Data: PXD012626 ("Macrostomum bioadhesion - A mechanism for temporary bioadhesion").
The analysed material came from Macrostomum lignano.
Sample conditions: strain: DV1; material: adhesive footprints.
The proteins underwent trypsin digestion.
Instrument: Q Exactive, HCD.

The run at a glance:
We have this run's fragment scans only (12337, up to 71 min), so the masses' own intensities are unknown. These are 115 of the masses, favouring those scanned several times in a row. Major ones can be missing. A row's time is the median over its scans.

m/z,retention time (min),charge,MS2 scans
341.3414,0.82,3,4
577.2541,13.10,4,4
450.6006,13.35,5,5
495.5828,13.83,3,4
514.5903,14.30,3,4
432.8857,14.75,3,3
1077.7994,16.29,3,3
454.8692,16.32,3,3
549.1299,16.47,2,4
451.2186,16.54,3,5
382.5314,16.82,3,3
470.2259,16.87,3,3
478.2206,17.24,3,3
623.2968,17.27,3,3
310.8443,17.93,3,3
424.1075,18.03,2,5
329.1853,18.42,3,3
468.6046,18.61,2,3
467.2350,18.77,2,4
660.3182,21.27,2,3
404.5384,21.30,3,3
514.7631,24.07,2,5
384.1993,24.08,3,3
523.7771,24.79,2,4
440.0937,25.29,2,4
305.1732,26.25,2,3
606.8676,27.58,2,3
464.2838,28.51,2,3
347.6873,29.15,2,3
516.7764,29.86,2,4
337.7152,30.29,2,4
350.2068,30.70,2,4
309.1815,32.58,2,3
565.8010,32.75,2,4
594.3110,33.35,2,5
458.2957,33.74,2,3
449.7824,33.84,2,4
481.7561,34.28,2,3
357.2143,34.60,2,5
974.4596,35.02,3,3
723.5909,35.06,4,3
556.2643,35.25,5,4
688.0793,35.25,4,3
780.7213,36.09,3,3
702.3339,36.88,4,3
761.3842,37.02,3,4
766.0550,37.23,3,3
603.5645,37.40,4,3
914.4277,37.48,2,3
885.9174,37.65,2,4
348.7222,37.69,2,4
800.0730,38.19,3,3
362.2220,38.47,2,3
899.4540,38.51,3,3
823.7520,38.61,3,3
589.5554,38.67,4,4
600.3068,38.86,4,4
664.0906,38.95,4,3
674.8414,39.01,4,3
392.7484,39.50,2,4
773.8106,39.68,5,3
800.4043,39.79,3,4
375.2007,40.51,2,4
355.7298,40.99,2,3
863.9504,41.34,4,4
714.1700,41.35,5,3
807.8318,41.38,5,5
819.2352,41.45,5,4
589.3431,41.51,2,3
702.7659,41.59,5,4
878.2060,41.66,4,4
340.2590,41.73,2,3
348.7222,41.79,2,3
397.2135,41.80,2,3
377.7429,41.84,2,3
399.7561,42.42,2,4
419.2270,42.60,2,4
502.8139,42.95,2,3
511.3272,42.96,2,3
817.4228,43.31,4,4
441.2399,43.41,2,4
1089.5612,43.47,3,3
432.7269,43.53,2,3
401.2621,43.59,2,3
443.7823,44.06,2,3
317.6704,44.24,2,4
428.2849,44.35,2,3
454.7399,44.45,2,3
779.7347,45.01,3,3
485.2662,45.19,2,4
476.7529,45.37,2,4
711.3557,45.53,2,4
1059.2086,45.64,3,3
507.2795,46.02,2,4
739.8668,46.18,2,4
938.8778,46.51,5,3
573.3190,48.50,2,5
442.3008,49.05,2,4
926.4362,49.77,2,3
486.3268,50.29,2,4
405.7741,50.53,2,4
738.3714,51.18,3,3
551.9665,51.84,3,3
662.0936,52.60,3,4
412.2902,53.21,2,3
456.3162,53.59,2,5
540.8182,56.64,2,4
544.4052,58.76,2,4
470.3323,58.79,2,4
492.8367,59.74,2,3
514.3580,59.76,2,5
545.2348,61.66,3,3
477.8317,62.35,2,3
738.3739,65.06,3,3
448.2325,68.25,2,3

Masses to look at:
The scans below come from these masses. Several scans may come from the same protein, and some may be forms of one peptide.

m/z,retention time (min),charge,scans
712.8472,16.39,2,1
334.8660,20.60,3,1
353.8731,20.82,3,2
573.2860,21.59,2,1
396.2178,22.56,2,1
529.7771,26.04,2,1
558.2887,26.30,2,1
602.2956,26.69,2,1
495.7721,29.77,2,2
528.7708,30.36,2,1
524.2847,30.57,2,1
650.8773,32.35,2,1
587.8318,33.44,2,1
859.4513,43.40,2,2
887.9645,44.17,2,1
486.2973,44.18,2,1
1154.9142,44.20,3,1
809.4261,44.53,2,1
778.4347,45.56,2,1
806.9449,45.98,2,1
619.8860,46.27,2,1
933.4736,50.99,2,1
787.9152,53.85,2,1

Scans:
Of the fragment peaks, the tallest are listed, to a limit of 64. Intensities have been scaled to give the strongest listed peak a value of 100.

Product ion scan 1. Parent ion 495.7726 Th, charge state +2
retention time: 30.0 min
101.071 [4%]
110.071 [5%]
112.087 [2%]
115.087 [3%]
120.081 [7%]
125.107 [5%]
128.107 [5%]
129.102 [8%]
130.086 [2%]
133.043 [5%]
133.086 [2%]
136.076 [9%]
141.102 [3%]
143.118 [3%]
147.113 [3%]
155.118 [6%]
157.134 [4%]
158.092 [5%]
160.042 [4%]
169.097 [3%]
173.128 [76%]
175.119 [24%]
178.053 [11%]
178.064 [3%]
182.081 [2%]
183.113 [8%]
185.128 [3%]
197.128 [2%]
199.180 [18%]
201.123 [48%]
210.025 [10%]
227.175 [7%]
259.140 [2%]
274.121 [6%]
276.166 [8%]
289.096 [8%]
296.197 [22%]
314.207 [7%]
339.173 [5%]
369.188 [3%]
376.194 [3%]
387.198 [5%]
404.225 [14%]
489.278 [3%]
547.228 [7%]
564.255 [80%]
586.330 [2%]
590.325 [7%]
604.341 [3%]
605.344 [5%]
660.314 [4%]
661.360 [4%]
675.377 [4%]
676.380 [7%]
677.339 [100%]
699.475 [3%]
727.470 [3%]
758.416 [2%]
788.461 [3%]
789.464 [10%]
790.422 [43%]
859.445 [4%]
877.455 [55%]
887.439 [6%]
Assigned peaks: {"Imm-Q": 101.071, "Imm-R-NH3": 112.087, "Imm-C(cam)": 133.043, "y1-NH3": 158.092, "a2": 173.128, "y1": 175.119, "b2-H2O": 183.113, "internal-IL-CO": 199.180, "b2": 201.123, "internal-IL": 227.175, "y2-NH3": 259.140, "y4-NH3++": 274.121, "y2": 276.166, "internal-C(+57.02)Q": 289.096, "b3-H2O": 296.197, "b3": 314.207, "y5++": 339.173, "y3-NH3": 387.198, "y3": 404.225, "y4-NH3": 547.228, "y4": 564.255, "y5-NH3": 660.314, "y5": 677.339, "y6": 790.422, "y7-H2O": 859.445, "y7": 877.455}
Call: LSILC(+57.02)QTR, probability 99%
Protein: Uncharacterized protein (BOX15_Mlig030015g1, A0A267EJ55)

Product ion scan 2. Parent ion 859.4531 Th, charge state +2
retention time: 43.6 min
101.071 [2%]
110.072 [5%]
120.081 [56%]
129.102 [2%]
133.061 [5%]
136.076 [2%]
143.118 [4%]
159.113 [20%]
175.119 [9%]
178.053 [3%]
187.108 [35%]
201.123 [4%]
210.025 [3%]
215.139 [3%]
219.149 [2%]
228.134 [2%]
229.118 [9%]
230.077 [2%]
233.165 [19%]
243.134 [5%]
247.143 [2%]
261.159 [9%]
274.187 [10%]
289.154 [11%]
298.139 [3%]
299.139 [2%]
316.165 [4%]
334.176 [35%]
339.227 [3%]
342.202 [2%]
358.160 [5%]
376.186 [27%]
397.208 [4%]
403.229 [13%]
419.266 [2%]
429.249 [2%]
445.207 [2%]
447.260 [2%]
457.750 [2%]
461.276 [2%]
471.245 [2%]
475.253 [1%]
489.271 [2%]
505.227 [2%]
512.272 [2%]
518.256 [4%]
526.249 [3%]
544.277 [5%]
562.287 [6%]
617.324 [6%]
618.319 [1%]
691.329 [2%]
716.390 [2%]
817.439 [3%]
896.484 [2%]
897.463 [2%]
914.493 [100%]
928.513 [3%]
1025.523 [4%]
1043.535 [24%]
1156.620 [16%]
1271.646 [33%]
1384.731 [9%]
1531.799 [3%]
Assigned peaks: {"Imm-F": 120.081, "a2": 159.113, "y1": 175.119, "b2": 187.108, "internal-TV": 201.123, "internal-LE-CO": 215.139, "internal-VF-CO": 219.149, "internal-ID": 229.118, "internal-FI-CO": 233.165, "internal-LE": 243.134, "internal-VF": 247.143, "internal-FI": 261.159, "y2": 274.187, "b3-H2O": 316.165, "b3": 334.176, "internal-IDL": 342.202, "internal-DLE": 358.160, "internal-FID": 376.186, "y3": 403.229, "a4": 419.266, "b4-H2O": 429.249, "b4": 447.260, "y8++": 457.750, "internal-IDLE": 471.245, "internal-VFID": 475.253, "internal-FIDL": 489.271, "internal-PTVVD": 512.272, "y4": 518.256, "b5-H2O": 544.277, "b5": 562.287, "y5": 617.324, "y6": 716.390, "y7": 817.439, "y8-H2O": 896.484, "y8-NH3": 897.463, "y8": 914.493, "y9-H2O": 1025.523, "y9": 1043.535, "y10": 1156.620, "y11": 1271.646, "y12": 1384.731, "y13": 1531.799}
Call: SVFIDLEPTVVDEVR, probability 99%
Protein: Tubulin alpha chain (BOX15_Mlig030473g3, A0A267FTV8)

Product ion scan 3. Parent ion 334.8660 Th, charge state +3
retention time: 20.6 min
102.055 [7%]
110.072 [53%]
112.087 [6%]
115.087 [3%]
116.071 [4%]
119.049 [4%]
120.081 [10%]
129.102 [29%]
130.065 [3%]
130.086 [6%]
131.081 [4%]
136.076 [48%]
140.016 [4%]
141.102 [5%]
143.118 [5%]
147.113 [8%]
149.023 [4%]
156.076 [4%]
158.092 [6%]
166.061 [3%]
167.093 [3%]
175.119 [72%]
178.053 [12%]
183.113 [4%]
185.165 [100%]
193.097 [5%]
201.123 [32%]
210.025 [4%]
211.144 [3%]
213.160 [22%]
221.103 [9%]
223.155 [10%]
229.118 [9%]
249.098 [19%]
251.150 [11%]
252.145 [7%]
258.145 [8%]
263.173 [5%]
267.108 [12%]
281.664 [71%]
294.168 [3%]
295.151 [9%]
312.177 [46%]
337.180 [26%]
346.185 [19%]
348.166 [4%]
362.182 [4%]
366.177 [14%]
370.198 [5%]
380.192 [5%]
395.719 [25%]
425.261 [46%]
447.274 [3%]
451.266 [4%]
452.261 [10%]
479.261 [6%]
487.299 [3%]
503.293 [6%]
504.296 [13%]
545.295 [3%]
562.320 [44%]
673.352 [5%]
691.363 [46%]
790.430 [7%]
Assigned peaks: {"Imm-E": 102.055, "Imm-H": 110.072, "Imm-R-NH3": 112.087, "y1-NH3": 158.092, "y1": 175.119, "a2": 185.165, "internal-VE-CO": 201.123, "b2": 213.160, "internal-HI-CO": 223.155, "internal-VE": 229.118, "internal-EH-H2O": 249.098, "internal-HI": 251.150, "internal-EH": 267.108, "y4++": 281.664, "y2-H2O": 294.168, "y2-NH3": 295.151, "y2": 312.177, "y5-H2O++": 337.180, "y5++": 346.185, "internal-VEH-H2O": 348.166, "internal-EHI-H2O": 362.182, "internal-VEH": 366.177, "internal-EHI": 380.192, "y6++": 395.719, "y3": 425.261, "y7++": 452.261, "internal-LVEH": 479.261, "y4-NH3": 545.295, "y4": 562.320, "y5-H2O": 673.352, "y5": 691.363, "y6": 790.430}
Call: VLVEHIHR, probability 99%
Protein: Ribosomal protein L19 (A0A1I8I4W7)

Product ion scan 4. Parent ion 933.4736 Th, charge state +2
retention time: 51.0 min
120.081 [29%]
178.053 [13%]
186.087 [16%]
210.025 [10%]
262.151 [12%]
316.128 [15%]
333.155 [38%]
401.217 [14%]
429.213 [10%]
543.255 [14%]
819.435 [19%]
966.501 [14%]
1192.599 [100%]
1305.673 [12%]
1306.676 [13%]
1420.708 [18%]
Assigned peaks: {"Imm-F": 120.081, "b2": 186.087, "y2": 262.151, "b3-NH3": 316.128, "b3": 333.155, "b4-NH3": 429.213, "b5-H2O": 543.255, "y7": 819.435, "y8": 966.501, "y10": 1192.599, "y11": 1305.673, "y11 M+1": 1306.676, "y12": 1420.708}
Call: QGFIDLPEFPFALESR, probability 99%
Protein: Hcy-binding domain-containing protein (A0A1I8IZ38)

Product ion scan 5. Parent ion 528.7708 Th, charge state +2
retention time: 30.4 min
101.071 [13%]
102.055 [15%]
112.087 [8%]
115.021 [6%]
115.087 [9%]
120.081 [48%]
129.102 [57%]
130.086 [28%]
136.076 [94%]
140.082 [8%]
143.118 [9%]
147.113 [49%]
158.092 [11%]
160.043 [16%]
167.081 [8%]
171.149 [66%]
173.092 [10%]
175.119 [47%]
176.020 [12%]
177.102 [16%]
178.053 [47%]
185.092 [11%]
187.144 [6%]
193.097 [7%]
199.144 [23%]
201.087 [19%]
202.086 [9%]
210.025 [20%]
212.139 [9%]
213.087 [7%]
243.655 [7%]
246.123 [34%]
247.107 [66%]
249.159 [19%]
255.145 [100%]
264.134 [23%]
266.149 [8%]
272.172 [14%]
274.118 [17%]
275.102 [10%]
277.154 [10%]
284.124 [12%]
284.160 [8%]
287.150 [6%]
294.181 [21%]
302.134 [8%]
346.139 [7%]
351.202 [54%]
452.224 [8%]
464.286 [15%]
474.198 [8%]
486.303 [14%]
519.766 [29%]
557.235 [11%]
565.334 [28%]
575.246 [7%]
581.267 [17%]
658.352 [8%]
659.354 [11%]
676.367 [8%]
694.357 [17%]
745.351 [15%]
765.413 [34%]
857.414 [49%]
Assigned peaks: {"a1": 101.071, "Imm-E": 102.055, "Imm-F": 120.081, "y1-H2O": 129.102, "y1-NH3": 130.086, "Imm-Y": 136.076, "y1": 147.113, "a2": 264.134, "b2-H2O": 274.118, "b2-NH3": 275.102, "y2-NH3": 277.154, "internal-AET-H2O": 284.124, "y2": 294.181, "internal-AET": 302.134, "b3-NH3": 346.139, "y3": 351.202, "y4": 464.286, "b4-H2O": 474.198, "parent-H2O++": 519.766, "y5": 565.334, "b5-H2O": 575.246, "y6-H2O": 676.367, "b7-H2O": 745.351, "y7": 765.413}
Call: QYAETIGFK, probability 99%
Protein: Small ribosomal subunit protein uS14 (BOX15_Mlig001733g2, A0A267G4T4)

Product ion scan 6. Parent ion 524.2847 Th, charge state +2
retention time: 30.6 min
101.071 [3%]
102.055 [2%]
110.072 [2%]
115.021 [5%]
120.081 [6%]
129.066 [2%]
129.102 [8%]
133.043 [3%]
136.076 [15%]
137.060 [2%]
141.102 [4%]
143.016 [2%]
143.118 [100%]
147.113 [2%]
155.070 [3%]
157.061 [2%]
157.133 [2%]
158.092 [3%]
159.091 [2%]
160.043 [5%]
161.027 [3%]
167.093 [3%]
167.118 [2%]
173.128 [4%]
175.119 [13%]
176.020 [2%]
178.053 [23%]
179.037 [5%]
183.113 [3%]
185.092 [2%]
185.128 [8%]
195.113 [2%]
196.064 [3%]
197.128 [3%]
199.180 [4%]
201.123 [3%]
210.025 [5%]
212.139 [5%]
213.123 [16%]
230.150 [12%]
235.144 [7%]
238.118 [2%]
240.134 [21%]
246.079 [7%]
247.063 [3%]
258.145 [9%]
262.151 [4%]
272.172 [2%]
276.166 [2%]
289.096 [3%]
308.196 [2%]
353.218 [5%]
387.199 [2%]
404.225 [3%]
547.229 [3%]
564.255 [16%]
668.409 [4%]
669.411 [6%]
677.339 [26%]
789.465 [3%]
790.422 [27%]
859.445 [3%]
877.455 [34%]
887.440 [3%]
Relative to scan 1, the neutral mass is about 57.02 Da heavier. Shared peaks include scan 1's y1, y2, y3, y4, y5, y6 and y7. Moved by the same mass: that scan's b2 to 258.145.
Assigned peaks: {"Imm-Q": 101.071, "Imm-C(cam)": 133.043, "a1": 143.118, "y1-NH3": 158.092, "internal-SI-CO": 173.128, "y1": 175.119, "internal-SI-H2O": 183.113, "internal-SI": 201.123, "a2": 230.150, "b2-H2O": 240.134, "b2": 258.145, "y2": 276.166, "internal-C(+57.02)Q": 289.096, "b3-H2O": 353.218, "y3-NH3": 387.199, "y3": 404.225, "y4-NH3": 547.229, "y4": 564.255, "y5": 677.339, "y6": 790.422, "y7-H2O": 859.445, "y7": 877.455}
Call: (+57.02)-LSILC(+57.02)QTR, probability 85%; another sequence or form, probability 15%
Protein: Uncharacterized protein (BOX15_Mlig030015g1, A0A267EJ55)

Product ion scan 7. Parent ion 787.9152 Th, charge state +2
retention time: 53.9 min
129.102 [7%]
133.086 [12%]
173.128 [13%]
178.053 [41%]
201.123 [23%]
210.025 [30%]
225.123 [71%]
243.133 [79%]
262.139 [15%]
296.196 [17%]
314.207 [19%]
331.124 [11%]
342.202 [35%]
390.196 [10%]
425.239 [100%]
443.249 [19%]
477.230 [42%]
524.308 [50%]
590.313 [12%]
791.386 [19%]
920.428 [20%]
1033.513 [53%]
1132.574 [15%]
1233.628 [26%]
Assigned peaks: {"y1-H2O": 129.102, "internal-VT-CO": 173.128, "internal-VT": 201.123, "b2-H2O": 225.123, "b2": 243.133, "y2": 262.139, "a3": 314.207, "internal-ENS": 331.124, "b3": 342.202, "y3": 390.196, "b4-H2O": 425.239, "b4": 443.249, "y4": 477.230, "b5-H2O": 524.308, "y5": 590.313, "y7": 791.386, "y8": 920.428, "y9": 1033.513, "y10": 1132.574, "y11": 1233.628}
Call: (+42.01)-SIVTVLENSLSQDK, probability 99%
Protein: Importin N-terminal domain-containing protein (BOX15_Mlig026929g5, A0A267FLA5)

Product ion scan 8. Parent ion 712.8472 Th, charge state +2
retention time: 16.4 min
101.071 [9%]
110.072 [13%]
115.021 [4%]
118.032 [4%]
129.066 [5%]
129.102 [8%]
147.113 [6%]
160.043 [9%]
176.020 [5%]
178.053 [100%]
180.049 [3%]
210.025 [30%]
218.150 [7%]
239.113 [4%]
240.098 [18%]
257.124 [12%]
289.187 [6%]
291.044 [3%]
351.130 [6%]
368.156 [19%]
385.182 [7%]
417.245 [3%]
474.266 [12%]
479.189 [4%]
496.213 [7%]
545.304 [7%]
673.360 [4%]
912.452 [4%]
Assigned peaks: {"Imm-Q": 101.071, "y1-H2O": 129.102, "y1": 147.113, "y2": 218.150, "b2": 240.098, "internal-QAG": 257.124, "y3": 289.187, "b3-NH3": 351.130, "b3": 368.156, "internal-QQQ": 385.182, "y5": 417.245, "y6": 474.266, "b4-NH3": 479.189, "b4": 496.213, "y7": 545.304, "y8": 673.360, "y10-NH3": 912.452}
Call: (-17.03)-QQQQQQQAGGAAAK, probability 99%
Protein: Uncharacterized protein (BOX15_Mlig021846g1, A0A267H3S8)

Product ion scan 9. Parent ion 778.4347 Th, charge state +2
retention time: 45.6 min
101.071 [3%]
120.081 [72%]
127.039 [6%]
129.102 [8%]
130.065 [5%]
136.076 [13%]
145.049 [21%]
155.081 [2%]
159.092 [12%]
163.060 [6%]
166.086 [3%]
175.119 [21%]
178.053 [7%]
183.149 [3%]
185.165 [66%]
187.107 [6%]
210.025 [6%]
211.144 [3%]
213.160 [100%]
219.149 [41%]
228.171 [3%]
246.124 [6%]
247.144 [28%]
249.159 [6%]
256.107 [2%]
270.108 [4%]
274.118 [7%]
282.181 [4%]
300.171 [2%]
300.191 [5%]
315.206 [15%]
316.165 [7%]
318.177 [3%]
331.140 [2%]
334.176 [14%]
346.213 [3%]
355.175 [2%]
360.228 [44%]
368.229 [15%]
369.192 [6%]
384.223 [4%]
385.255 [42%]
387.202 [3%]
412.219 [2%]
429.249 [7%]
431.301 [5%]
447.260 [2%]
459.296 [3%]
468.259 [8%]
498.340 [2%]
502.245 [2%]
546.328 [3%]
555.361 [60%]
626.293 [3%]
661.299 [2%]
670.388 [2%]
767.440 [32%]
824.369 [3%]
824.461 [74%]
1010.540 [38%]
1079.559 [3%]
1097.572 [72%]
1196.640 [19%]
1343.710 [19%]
Assigned peaks: {"Imm-F": 120.081, "internal-GP": 155.081, "Imm-W": 159.092, "y1": 175.119, "internal-IP-CO": 183.149, "a2": 185.165, "internal-VS": 187.107, "internal-IP": 211.144, "b2": 213.160, "internal-VF-CO": 219.149, "internal-SW-CO": 246.124, "internal-VF": 247.144, "internal-SW-H2O": 256.107, "internal-GPD": 270.108, "internal-SW": 274.118, "internal-FVS-H2O": 316.165, "internal-SWG": 331.140, "internal-FVS": 334.176, "internal-VFV": 346.213, "b3": 360.228, "y3-NH3": 368.229, "y7++": 384.223, "y3": 385.255, "a4": 431.301, "b4": 459.296, "y4": 498.340, "b5": 546.328, "y5": 555.361, "y6": 670.388, "y7": 767.440, "y8": 824.461, "y9": 1010.540, "y10-H2O": 1079.559, "y10": 1097.572, "y11": 1196.640, "y12": 1343.710}
Call: LVFVSWGPDGIPIR, probability 99%
Protein: ADF-H domain-containing protein (A0A1I8J914)

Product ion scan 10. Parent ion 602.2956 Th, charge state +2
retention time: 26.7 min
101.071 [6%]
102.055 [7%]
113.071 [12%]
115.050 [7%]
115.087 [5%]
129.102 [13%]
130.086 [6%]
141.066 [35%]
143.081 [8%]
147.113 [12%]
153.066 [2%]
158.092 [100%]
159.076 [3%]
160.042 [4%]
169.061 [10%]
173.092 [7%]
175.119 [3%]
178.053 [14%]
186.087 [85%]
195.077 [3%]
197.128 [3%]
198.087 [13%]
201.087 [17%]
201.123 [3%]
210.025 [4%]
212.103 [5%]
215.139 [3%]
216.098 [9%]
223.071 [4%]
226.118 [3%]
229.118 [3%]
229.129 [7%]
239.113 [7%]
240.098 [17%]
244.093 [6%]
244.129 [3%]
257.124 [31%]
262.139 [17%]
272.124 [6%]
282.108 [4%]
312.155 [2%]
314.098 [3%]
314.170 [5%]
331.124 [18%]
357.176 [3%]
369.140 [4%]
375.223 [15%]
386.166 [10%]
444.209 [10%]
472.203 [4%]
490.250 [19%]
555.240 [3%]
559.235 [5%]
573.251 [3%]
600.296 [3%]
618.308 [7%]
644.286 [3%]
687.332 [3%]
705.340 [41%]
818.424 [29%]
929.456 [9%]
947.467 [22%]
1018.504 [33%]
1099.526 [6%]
Assigned peaks: {"Imm-Q": 101.071, "Imm-E": 102.055, "internal-AA-CO": 115.087, "y1-H2O": 129.102, "y1-NH3": 130.086, "internal-AA": 143.081, "y1": 147.113, "a2": 158.092, "b2-NH3": 169.061, "internal-AE-CO": 173.092, "b2": 186.087, "internal-SQ-H2O": 198.087, "internal-AE": 201.087, "internal-LS": 201.123, "internal-SQ": 216.098, "internal-DL": 229.118, "a3": 229.129, "b3-H2O": 239.113, "b3-NH3": 240.098, "internal-QD": 244.093, "y2-H2O": 244.129, "b3": 257.124, "y2": 262.139, "internal-AAE": 272.124, "internal-AEL": 314.170, "internal-SQD": 331.124, "internal-QDL": 357.176, "b4-NH3": 369.140, "y3": 375.223, "b4": 386.166, "internal-LSQD": 444.209, "internal-QDLD": 472.203, "y4": 490.250, "y5-H2O": 600.296, "y5": 618.308, "y6-H2O": 687.332, "y6": 705.340, "y7": 818.424, "y8-H2O": 929.456, "y8": 947.467, "y9": 1018.504}
Call: NAAELSQDLDK, probability 99%
Protein: Uncharacterized protein (BOX15_Mlig030015g1, A0A267EJ55)

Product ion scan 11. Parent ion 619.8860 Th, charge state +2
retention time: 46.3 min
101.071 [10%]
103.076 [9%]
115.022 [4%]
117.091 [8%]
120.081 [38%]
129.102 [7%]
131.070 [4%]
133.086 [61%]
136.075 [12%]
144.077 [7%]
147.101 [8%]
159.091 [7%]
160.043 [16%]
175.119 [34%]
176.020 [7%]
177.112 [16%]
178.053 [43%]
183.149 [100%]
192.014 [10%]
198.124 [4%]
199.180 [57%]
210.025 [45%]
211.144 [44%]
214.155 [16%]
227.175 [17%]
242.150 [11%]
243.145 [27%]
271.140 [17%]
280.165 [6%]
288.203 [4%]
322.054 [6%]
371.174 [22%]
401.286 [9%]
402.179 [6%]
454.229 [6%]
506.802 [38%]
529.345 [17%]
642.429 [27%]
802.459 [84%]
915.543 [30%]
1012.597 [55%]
Assigned peaks: {"Imm-Q": 101.071, "y1": 175.119, "a2": 199.180, "b2": 227.175, "y2": 288.203, "internal-PLC(+57.02)": 371.174, "y3": 401.286, "internal-C(+57.02)LQ": 402.179, "y8++": 506.802, "y4": 529.345, "y5": 642.429, "y6": 802.459, "y7": 915.543, "y8": 1012.597}
Call: LLPLC(+57.02)LQLLR, probability 99%
Protein: 4Fe-4S ferredoxin-type domain-containing protein (A0A1I8GIG2)

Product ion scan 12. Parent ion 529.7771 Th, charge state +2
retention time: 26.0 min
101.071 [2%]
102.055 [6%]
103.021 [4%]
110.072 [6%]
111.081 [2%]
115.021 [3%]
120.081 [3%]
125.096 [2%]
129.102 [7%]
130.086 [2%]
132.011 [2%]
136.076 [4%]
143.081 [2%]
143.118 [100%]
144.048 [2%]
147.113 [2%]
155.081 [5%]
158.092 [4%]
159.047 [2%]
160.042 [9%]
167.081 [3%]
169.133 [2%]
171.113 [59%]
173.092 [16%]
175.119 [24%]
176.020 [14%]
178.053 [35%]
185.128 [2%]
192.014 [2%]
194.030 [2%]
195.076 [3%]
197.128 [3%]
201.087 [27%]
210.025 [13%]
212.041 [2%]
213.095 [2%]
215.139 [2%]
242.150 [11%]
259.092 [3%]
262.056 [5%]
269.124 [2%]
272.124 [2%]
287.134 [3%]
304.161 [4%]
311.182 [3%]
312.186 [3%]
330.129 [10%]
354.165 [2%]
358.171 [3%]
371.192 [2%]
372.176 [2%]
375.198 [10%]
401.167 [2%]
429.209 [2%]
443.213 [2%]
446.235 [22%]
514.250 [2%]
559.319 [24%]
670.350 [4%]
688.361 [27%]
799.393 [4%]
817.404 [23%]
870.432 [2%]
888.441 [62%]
Assigned peaks: {"Imm-E": 102.055, "internal-AA": 143.081, "a2": 143.118, "y1-NH3": 158.092, "b2": 171.113, "internal-AE-CO": 173.092, "y1": 175.119, "internal-LA": 185.128, "internal-AE": 201.087, "b3": 242.150, "internal-EE": 259.092, "internal-AAE": 272.124, "y2-NH3": 287.134, "y2": 304.161, "internal-AEE": 330.129, "internal-EEL-H2O": 354.165, "y3-NH3": 358.171, "b4": 371.192, "internal-EEL": 372.176, "y3": 375.198, "y4-NH3": 429.209, "internal-AEEL": 443.213, "y4": 446.235, "y5": 559.319, "y6-H2O": 670.350, "y6": 688.361, "y7-H2O": 799.393, "y7": 817.404, "y8-H2O": 870.432, "y8": 888.441}
Call: AVAEELAAER, probability 99%
Protein: Hcy-binding domain-containing protein (A0A1I8IZ38)

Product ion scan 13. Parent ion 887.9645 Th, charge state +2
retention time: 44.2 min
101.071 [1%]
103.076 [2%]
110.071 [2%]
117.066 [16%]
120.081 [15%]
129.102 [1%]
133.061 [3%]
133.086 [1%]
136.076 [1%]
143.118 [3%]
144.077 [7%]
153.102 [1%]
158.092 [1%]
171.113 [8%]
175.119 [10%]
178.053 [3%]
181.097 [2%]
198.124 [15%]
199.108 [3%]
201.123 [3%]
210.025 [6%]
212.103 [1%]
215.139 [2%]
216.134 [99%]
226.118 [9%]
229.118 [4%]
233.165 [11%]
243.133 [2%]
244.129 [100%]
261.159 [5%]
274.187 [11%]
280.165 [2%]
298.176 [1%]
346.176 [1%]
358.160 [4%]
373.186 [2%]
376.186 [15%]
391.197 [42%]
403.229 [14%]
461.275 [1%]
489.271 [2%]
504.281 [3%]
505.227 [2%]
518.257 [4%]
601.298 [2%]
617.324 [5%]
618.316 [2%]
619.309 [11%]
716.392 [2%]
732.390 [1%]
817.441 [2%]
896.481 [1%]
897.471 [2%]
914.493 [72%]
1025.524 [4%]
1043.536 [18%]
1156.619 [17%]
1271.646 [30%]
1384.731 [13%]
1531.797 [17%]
Relative to scan 2, the neutral mass is about 57.02 Da heavier. Recurring here: scan 2's y6, y7, y8, y9, y10, y11, y12 and y13. Shifted by that mass: scan 2's b2 to 244.129, b3 to 391.197, b4 to 504.281, b5 to 619.309.
Assigned peaks: {"a1": 117.066, "Imm-F": 120.081, "y1-NH3": 158.092, "internal-PT-CO": 171.113, "y1": 175.119, "internal-PT-H2O": 181.097, "internal-PT": 199.108, "internal-TV": 201.123, "internal-LE-CO": 215.139, "a2": 216.134, "b2-H2O": 226.118, "internal-ID": 229.118, "internal-FI-CO": 233.165, "internal-LE": 243.133, "b2": 244.129, "internal-FI": 261.159, "y2": 274.187, "internal-PTV-H2O": 280.165, "internal-PTV": 298.176, "internal-DLE": 358.160, "b3-H2O": 373.186, "internal-FID": 376.186, "b3": 391.197, "y3": 403.229, "internal-FIDL": 489.271, "b4": 504.281, "y4": 518.257, "b5-H2O": 601.298, "y5": 617.324, "b5": 619.309, "y6": 716.392, "b6": 732.390, "y7": 817.441, "y8-H2O": 896.481, "y8-NH3": 897.471, "y8": 914.493, "y9-H2O": 1025.524, "y9": 1043.536, "y10": 1156.619, "y11": 1271.646, "y12": 1384.731, "y13": 1531.797}
Call: (+57.02)-SVFIDLEPTVVDEVR, probability 70%; another sequence or form, probability 30%
Protein: Tubulin alpha chain (BOX15_Mlig030473g3, A0A267FTV8), if the peptide is right

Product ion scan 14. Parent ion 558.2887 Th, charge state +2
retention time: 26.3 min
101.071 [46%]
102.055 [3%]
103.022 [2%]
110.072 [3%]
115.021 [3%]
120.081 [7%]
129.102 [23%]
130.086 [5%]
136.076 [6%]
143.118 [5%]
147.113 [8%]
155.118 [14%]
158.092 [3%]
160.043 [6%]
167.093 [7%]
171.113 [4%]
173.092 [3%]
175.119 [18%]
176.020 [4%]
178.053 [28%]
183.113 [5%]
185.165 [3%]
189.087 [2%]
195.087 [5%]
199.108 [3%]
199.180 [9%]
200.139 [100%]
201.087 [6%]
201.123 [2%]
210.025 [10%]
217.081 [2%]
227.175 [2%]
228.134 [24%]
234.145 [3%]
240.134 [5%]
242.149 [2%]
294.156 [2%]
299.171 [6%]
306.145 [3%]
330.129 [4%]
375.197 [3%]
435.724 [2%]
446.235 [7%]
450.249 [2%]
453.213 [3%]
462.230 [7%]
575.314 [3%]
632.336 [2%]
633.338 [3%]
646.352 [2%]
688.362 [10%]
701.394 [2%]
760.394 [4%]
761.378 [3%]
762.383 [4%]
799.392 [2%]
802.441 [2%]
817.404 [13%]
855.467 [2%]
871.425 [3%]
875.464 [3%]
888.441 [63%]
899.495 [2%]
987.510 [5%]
Relative to scan 12, the neutral mass is about 57.02 Da heavier. Shared peaks include that scan's y1, y3, y4, y6, y7 and y8. Shifted by that mass: scan 12's b2 to 228.134, b3 to 299.171.
Assigned peaks: {"a1": 101.071, "Imm-E": 102.055, "internal-VA-CO": 143.118, "y1-NH3": 158.092, "internal-VA": 171.113, "internal-AE-CO": 173.092, "y1": 175.119, "a2": 200.139, "internal-AE": 201.087, "b2": 228.134, "b3": 299.171, "internal-AEE": 330.129, "y3": 375.197, "y8-H2O++": 435.724, "y4": 446.235, "y6": 688.362, "y7-H2O": 799.392, "y7": 817.404, "y8": 888.441, "y9": 987.510}
Call: (+57.02)-AVAEELAAER, probability 85%; another sequence or form, probability 15%
Protein: Hcy-binding domain-containing protein (A0A1I8IZ38)

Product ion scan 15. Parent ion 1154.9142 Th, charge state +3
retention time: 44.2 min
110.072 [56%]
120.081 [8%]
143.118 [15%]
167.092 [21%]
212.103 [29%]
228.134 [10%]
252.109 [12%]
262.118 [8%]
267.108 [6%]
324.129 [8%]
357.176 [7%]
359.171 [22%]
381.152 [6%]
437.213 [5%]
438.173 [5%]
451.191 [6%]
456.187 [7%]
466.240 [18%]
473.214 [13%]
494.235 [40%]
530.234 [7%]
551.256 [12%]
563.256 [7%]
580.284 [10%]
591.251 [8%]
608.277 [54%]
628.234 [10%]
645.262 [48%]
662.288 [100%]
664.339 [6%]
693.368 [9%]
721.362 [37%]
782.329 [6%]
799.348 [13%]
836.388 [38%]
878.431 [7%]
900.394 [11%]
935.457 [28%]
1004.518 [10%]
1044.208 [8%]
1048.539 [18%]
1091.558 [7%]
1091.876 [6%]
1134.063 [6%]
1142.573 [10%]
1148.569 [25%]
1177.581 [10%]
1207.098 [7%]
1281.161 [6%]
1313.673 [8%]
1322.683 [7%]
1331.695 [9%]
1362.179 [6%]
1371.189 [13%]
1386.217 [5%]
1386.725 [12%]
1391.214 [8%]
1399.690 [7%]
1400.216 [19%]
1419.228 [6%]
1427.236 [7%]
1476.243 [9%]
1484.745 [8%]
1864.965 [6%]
Assigned peaks: none made
Call: unidentified

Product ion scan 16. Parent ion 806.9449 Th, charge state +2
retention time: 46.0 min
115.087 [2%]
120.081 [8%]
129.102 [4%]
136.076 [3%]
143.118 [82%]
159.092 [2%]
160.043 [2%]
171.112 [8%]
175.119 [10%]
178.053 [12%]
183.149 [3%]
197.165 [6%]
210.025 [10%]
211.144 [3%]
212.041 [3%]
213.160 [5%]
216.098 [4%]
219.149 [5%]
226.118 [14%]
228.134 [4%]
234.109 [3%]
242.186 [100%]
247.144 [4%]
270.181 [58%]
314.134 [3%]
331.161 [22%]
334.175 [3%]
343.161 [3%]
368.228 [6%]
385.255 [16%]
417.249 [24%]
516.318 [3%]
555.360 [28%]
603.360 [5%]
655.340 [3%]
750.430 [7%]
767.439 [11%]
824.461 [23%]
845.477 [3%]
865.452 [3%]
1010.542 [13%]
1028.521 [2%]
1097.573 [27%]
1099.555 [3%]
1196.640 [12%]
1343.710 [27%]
Relative to scan 9, this peptide measures about 57.02 Da heavier. Recurring here: scan 9's y3, y5, y7, y8, y9, y10, y11 and y12. Shifted by that mass: scan 9's b2 to 270.181, b3 to 417.249, b4 to 516.318.
Assigned peaks: {"Imm-F": 120.081, "a1": 143.118, "Imm-W": 159.092, "b1": 171.112, "y1": 175.119, "internal-IP-CO": 183.149, "internal-IP": 211.144, "internal-VF-CO": 219.149, "a2": 242.186, "internal-VF": 247.144, "b2": 270.181, "internal-FVS": 334.175, "y3-NH3": 368.228, "y3": 385.255, "b3": 417.249, "b4": 516.318, "y5": 555.360, "y7": 767.439, "y8": 824.461, "y9": 1010.542, "y10": 1097.573, "y11": 1196.640, "y12": 1343.710}
Call: (+57.02)-LVFVSWGPDGIPIR, probability 85%; another sequence or form, probability 15%
Protein: ADF-H domain-containing protein (A0A1I8J914)

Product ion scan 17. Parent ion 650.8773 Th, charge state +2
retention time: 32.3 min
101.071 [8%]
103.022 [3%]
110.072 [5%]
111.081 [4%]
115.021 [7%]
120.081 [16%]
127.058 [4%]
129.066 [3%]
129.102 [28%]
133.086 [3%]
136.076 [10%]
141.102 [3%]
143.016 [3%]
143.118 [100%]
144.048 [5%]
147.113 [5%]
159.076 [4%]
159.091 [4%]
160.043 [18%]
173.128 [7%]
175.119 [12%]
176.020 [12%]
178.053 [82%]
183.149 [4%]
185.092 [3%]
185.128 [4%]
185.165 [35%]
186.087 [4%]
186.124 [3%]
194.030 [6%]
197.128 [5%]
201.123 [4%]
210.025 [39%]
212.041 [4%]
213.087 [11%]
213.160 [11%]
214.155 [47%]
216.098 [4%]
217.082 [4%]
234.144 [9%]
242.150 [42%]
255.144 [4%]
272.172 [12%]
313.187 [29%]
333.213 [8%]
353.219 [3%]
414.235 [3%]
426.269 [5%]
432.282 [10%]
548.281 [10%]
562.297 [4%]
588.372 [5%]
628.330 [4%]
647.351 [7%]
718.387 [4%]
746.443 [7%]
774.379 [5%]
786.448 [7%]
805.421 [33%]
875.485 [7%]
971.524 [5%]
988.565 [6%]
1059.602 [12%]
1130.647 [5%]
Assigned peaks: {"y1-H2O": 129.102, "a1": 143.118, "y1": 147.113, "a2": 214.155, "internal-SAG": 216.098, "y2": 234.144, "b2": 242.150, "b3": 313.187, "y3": 333.213, "b4": 426.269, "y4": 432.282, "y6": 588.372, "y8": 746.443, "y9": 875.485, "y10": 988.565, "y11": 1059.602, "y12": 1130.647}
Call: (+57.02)-IAALESAGVVVSK, probability 85%; another sequence or form, probability 15%
Protein: CoA_binding domain-containing protein (A0A1I8FEZ0)

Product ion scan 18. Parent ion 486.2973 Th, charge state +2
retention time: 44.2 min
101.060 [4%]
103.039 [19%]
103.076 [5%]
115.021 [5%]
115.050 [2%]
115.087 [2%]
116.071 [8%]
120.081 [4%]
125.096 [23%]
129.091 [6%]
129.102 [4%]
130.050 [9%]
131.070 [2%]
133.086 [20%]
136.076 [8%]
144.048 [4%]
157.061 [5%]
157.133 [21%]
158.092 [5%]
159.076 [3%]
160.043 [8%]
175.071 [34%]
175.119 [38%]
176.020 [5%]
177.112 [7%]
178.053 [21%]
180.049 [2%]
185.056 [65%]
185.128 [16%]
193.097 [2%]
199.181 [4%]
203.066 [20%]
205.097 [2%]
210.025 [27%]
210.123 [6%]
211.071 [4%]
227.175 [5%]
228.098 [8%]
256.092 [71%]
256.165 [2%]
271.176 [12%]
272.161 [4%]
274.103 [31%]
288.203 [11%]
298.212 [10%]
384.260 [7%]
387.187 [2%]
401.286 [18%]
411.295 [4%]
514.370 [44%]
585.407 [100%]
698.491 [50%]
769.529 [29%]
Assigned peaks: {"internal-AL-CO": 157.133, "y1-NH3": 158.092, "internal-SA": 159.076, "a2": 175.071, "y1": 175.119, "b2-H2O": 185.056, "internal-AL": 185.128, "internal-LL-CO": 199.181, "b2": 203.066, "internal-LL": 227.175, "b3-H2O": 256.092, "internal-ALA": 256.165, "y2-NH3": 271.176, "internal-SAL": 272.161, "b3": 274.103, "y2": 288.203, "internal-LAL": 298.212, "y3-NH3": 384.260, "b4": 387.187, "y3": 401.286, "internal-LALL": 411.295, "y4": 514.370, "y5": 585.407, "y6": 698.491, "y7": 769.529}
Call: DSALALLLR, probability 99%
Protein: RNA helicase (A0A1I8JM69)

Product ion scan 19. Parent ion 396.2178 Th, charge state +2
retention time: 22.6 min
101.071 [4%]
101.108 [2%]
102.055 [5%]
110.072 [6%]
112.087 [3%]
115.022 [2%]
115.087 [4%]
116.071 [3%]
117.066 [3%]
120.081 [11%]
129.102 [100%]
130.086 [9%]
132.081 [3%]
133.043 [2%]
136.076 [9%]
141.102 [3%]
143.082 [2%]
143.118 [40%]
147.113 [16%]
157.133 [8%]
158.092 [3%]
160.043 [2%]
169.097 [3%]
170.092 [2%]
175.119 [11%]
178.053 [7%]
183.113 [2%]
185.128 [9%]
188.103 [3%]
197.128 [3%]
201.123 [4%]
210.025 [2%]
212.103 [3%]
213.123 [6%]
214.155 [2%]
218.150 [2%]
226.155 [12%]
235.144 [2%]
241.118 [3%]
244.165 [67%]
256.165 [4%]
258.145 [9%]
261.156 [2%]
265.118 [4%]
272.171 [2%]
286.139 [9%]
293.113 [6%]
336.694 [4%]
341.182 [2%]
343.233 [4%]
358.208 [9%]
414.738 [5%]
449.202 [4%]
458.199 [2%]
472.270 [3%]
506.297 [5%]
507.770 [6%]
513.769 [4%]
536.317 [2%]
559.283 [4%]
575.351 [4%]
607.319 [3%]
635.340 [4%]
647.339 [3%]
Assigned peaks: {"Imm-K": 101.108, "Imm-E": 102.055, "a2": 129.102, "y1-NH3": 130.086, "Imm-Y": 136.076, "y1": 147.113, "internal-VP": 197.128, "y2-H2O": 226.155, "y2": 244.165, "a3": 258.145, "internal-EY-CO": 265.118, "b3": 286.139, "internal-EY": 293.113, "y3": 343.233, "b4": 449.202, "y4": 506.297, "y5": 635.340}
Call: VGEYVPK, probability 95%
Protein: Dihydropyrimidine dehydrogenase [NADP(+)] (BOX15_Mlig007577g1, A0A267EV57)

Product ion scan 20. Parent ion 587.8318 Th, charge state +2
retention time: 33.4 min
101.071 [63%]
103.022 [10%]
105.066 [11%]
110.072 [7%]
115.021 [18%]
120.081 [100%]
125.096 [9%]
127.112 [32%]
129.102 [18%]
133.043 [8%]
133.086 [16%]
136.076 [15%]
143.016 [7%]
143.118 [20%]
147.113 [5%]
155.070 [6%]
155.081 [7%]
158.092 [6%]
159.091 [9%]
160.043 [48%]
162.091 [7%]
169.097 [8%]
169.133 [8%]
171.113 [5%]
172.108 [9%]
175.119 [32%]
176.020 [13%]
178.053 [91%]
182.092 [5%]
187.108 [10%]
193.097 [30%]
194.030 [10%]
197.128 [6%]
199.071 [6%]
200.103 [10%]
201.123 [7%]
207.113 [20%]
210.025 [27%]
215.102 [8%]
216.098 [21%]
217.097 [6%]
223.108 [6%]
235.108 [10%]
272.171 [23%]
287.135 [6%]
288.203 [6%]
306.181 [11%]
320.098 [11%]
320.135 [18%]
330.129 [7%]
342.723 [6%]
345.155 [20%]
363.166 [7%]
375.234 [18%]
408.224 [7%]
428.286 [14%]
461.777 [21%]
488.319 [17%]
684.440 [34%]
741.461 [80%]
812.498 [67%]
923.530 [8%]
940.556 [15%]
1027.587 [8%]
Assigned peaks: {"Imm-Q": 101.071, "Imm-F": 120.081, "internal-GP": 155.081, "y1-NH3": 158.092, "internal-PV-CO": 169.133, "internal-QA-CO": 172.108, "y1": 175.119, "internal-PV": 197.128, "internal-QA": 200.103, "internal-LS": 201.123, "a2": 207.113, "internal-SQ": 216.098, "b2-H2O": 217.097, "b2": 235.108, "internal-SQA": 287.135, "y2": 288.203, "y6++": 342.723, "b3-H2O": 345.155, "b3": 363.166, "y3": 375.234, "y9-H2O++": 461.777, "y4": 488.319, "y6": 684.440, "y7": 741.461, "y8": 812.498, "y9-NH3": 923.530, "y9": 940.556, "y10": 1027.587}
Call: FSQAGPVLSIR, probability 99%
Protein: Polyadenylate-binding protein (A0A1I8J6W4)

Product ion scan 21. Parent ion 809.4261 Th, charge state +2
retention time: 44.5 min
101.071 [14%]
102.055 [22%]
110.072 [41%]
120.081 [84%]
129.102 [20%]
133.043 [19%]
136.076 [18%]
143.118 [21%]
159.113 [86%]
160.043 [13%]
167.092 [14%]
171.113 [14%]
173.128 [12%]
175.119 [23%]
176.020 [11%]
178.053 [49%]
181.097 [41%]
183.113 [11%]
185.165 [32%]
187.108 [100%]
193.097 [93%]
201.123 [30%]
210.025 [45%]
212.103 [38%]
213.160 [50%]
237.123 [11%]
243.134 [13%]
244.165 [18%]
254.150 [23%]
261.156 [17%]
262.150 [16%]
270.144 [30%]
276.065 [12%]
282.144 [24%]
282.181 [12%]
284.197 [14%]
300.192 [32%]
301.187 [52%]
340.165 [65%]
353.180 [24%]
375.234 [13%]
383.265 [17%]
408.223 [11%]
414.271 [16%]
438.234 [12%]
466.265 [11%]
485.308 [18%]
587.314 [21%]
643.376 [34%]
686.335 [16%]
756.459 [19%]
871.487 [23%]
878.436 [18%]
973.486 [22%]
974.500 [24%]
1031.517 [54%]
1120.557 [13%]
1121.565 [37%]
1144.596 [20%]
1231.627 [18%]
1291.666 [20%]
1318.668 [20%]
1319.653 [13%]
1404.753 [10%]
Assigned peaks: {"y1-H2O": 129.102, "Imm-C(cam)": 133.043, "a2": 159.113, "b2": 187.108, "y2": 244.165, "b3-H2O": 282.181, "b3": 300.192, "y3": 301.187, "y4": 414.271, "y5": 485.308, "y7": 643.376, "y8": 756.459, "y9": 871.487, "y10": 1031.517, "y11": 1144.596, "y12": 1231.627, "y13": 1318.668}
Call: SVLSSLC(+57.02)DLGTAIGPK, probability 99%
Protein: Vitellogenin domain-containing protein (BOX15_Mlig016013g3, A0A267GYF7)
Apparently also in the isolation window: IVIGLFGETVPDTVR/2 at m/z 808.46, with y1 175.119, b2 213.160, y3 375.234, b4 383.265, y5 587.314, y9 973.486, y10 1120.557

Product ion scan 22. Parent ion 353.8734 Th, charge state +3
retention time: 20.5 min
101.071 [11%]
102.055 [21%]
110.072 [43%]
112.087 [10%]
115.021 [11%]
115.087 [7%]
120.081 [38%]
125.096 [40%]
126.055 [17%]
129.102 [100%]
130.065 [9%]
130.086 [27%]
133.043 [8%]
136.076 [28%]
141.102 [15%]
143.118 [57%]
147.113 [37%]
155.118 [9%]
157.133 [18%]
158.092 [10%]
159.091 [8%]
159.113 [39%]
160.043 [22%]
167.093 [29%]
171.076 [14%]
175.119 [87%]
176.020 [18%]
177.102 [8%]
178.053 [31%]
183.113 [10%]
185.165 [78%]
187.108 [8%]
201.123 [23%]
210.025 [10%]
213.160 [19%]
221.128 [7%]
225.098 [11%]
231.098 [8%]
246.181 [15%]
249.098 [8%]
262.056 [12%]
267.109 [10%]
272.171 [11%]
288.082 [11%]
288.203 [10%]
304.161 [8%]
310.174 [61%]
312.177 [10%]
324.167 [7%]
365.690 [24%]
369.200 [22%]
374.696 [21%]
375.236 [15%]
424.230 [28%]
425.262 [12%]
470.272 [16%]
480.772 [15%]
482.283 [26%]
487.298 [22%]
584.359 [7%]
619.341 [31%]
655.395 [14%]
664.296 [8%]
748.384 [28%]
Against scan 3, this peptide measures about 57.02 Da heavier. Recurring here: that scan's b2 and y1. Moved by the same mass, divided by the ion's charge: that scan's y2 to 369.200, y3 to 482.283, y4 to 619.341, y4++ to 310.174, y5 to 748.384.
Assigned peaks: {"Imm-E": 102.055, "Imm-H": 110.072, "Imm-R-NH3": 112.087, "y1-NH3": 158.092, "y1": 175.119, "a2": 185.165, "b2": 213.160, "y4++": 310.174, "y5-H2O++": 365.690, "y2": 369.200, "y5++": 374.696, "y6++": 424.230, "y7++": 480.772, "y3": 482.283, "y4": 619.341, "y5": 748.384}
Call: VLVEHIH(+57.02)R, probability 60%; VLVEH(+57.02)IHR, probability 15%; another sequence or form, probability 25%
The site of the modification is ambiguous.
Protein: Ribosomal protein L19 (A0A1I8I4W7), if the peptide is right

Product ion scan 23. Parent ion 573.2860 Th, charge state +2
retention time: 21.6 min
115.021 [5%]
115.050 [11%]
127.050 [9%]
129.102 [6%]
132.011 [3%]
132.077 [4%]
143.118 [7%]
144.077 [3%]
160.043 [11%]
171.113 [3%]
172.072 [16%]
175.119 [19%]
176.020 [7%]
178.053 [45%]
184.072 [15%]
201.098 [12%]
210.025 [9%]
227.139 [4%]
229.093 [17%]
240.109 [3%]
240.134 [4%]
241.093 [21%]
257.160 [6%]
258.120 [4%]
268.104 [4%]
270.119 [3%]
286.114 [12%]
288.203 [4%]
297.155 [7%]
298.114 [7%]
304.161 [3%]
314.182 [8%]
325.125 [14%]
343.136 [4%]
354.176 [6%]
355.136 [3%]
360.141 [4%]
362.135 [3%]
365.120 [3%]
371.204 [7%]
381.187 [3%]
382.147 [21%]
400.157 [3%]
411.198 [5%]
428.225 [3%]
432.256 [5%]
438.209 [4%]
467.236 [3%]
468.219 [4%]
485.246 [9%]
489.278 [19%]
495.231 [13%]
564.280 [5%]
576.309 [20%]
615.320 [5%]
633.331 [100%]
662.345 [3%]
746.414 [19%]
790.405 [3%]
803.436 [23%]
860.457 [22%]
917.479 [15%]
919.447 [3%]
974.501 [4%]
Assigned peaks: {"b2": 115.050, "y1-H2O": 129.102, "a3": 144.077, "b3": 172.072, "a4": 201.098, "b4": 229.093, "a5": 258.120, "b5-H2O": 268.104, "b5": 286.114, "b6-H2O": 325.125, "b6": 343.136, "parent-H2O++": 564.280, "y6": 803.436, "y7": 860.457, "y8": 917.479, "y9": 974.501}
Call: GGGGGGDREQKK, probability 60%; another sequence or form, probability 40%
Protein: TROVE domain-containing protein (BOX15_Mlig031198g6, A0A267H0H4), if the peptide is right

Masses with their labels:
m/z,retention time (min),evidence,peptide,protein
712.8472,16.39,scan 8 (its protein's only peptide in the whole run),(-17.03)-QQQQQQQAGGAAAK,Uncharacterized protein (A0A267H3S8) (rests on one peptide)
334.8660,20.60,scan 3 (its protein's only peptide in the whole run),VLVEHIHR,Ribosomal protein L19 (A0A1I8I4W7) (rests on one peptide)
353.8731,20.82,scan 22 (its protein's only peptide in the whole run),VLVEHIH(+57.02)R (uncertain),"Ribosomal protein L19 (A0A1I8I4W7), if the peptide is right (rests on one peptide)"
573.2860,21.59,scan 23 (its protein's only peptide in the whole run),GGGGGGDREQKK (uncertain),"TROVE domain-containing protein (A0A267H0H4), if the peptide is right (rests on one peptide)"
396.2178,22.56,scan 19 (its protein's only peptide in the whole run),VGEYVPK,Dihydropyrimidine dehydrogenase [NADP(+)] (A0A267EV57) (rests on one peptide)
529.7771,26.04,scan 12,AVAEELAAER,Hcy-binding domain-containing protein (A0A1I8IZ38)
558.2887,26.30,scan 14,(+57.02)-AVAEELAAER,Hcy-binding domain-containing protein (A0A1I8IZ38)
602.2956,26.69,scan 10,NAAELSQDLDK,Uncharacterized protein (A0A267EJ55)
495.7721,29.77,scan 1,LSILC(+57.02)QTR,Uncharacterized protein (A0A267EJ55)
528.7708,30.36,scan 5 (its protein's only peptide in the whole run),QYAETIGFK,Small ribosomal subunit protein uS14 (A0A267G4T4) (rests on one peptide)
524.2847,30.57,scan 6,(+57.02)-LSILC(+57.02)QTR,Uncharacterized protein (A0A267EJ55)
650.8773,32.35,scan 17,(+57.02)-IAALESAGVVVSK,CoA_binding domain-containing protein (A0A1I8FEZ0)
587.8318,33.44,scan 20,FSQAGPVLSIR,Polyadenylate-binding protein (A0A1I8J6W4)
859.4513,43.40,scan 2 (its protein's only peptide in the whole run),SVFIDLEPTVVDEVR,Tubulin alpha chain (A0A267FTV8) (rests on one peptide)
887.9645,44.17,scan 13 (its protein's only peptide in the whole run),(+57.02)-SVFIDLEPTVVDEVR (uncertain),"Tubulin alpha chain (A0A267FTV8), if the peptide is right (rests on one peptide)"
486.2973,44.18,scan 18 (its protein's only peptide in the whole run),DSALALLLR,RNA helicase (A0A1I8JM69) (rests on one peptide)
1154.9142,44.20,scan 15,no label,-
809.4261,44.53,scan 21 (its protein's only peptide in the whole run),SVLSSLC(+57.02)DLGTAIGPK,Vitellogenin domain-containing protein (A0A267GYF7) (rests on one peptide)
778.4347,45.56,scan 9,LVFVSWGPDGIPIR,ADF-H domain-containing protein (A0A1I8J914)
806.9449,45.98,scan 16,(+57.02)-LVFVSWGPDGIPIR,ADF-H domain-containing protein (A0A1I8J914)
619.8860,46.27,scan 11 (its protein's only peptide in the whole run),LLPLC(+57.02)LQLLR,4Fe-4S ferredoxin-type domain-containing protein (A0A1I8GIG2) (rests on one peptide)
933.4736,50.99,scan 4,QGFIDLPEFPFALESR,Hcy-binding domain-containing protein (A0A1I8IZ38)
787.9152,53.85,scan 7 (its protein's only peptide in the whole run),(+42.01)-SIVTVLENSLSQDK,Importin N-terminal domain-containing protein (A0A267FLA5) (rests on one peptide)

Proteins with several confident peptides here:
- Scans 1, 6 and 10: 2 peptides of Uncharacterized protein (BOX15_Mlig030015g1, A0A267EJ55). These scans cover residues 31-41 and 67-74 of its 75 residues.
- Scans 4, 12 and 14: 2 peptides of Hcy-binding domain-containing protein (A0A1I8IZ38). These scans cover residues 447-462 and 497-506 of its 1323 residues.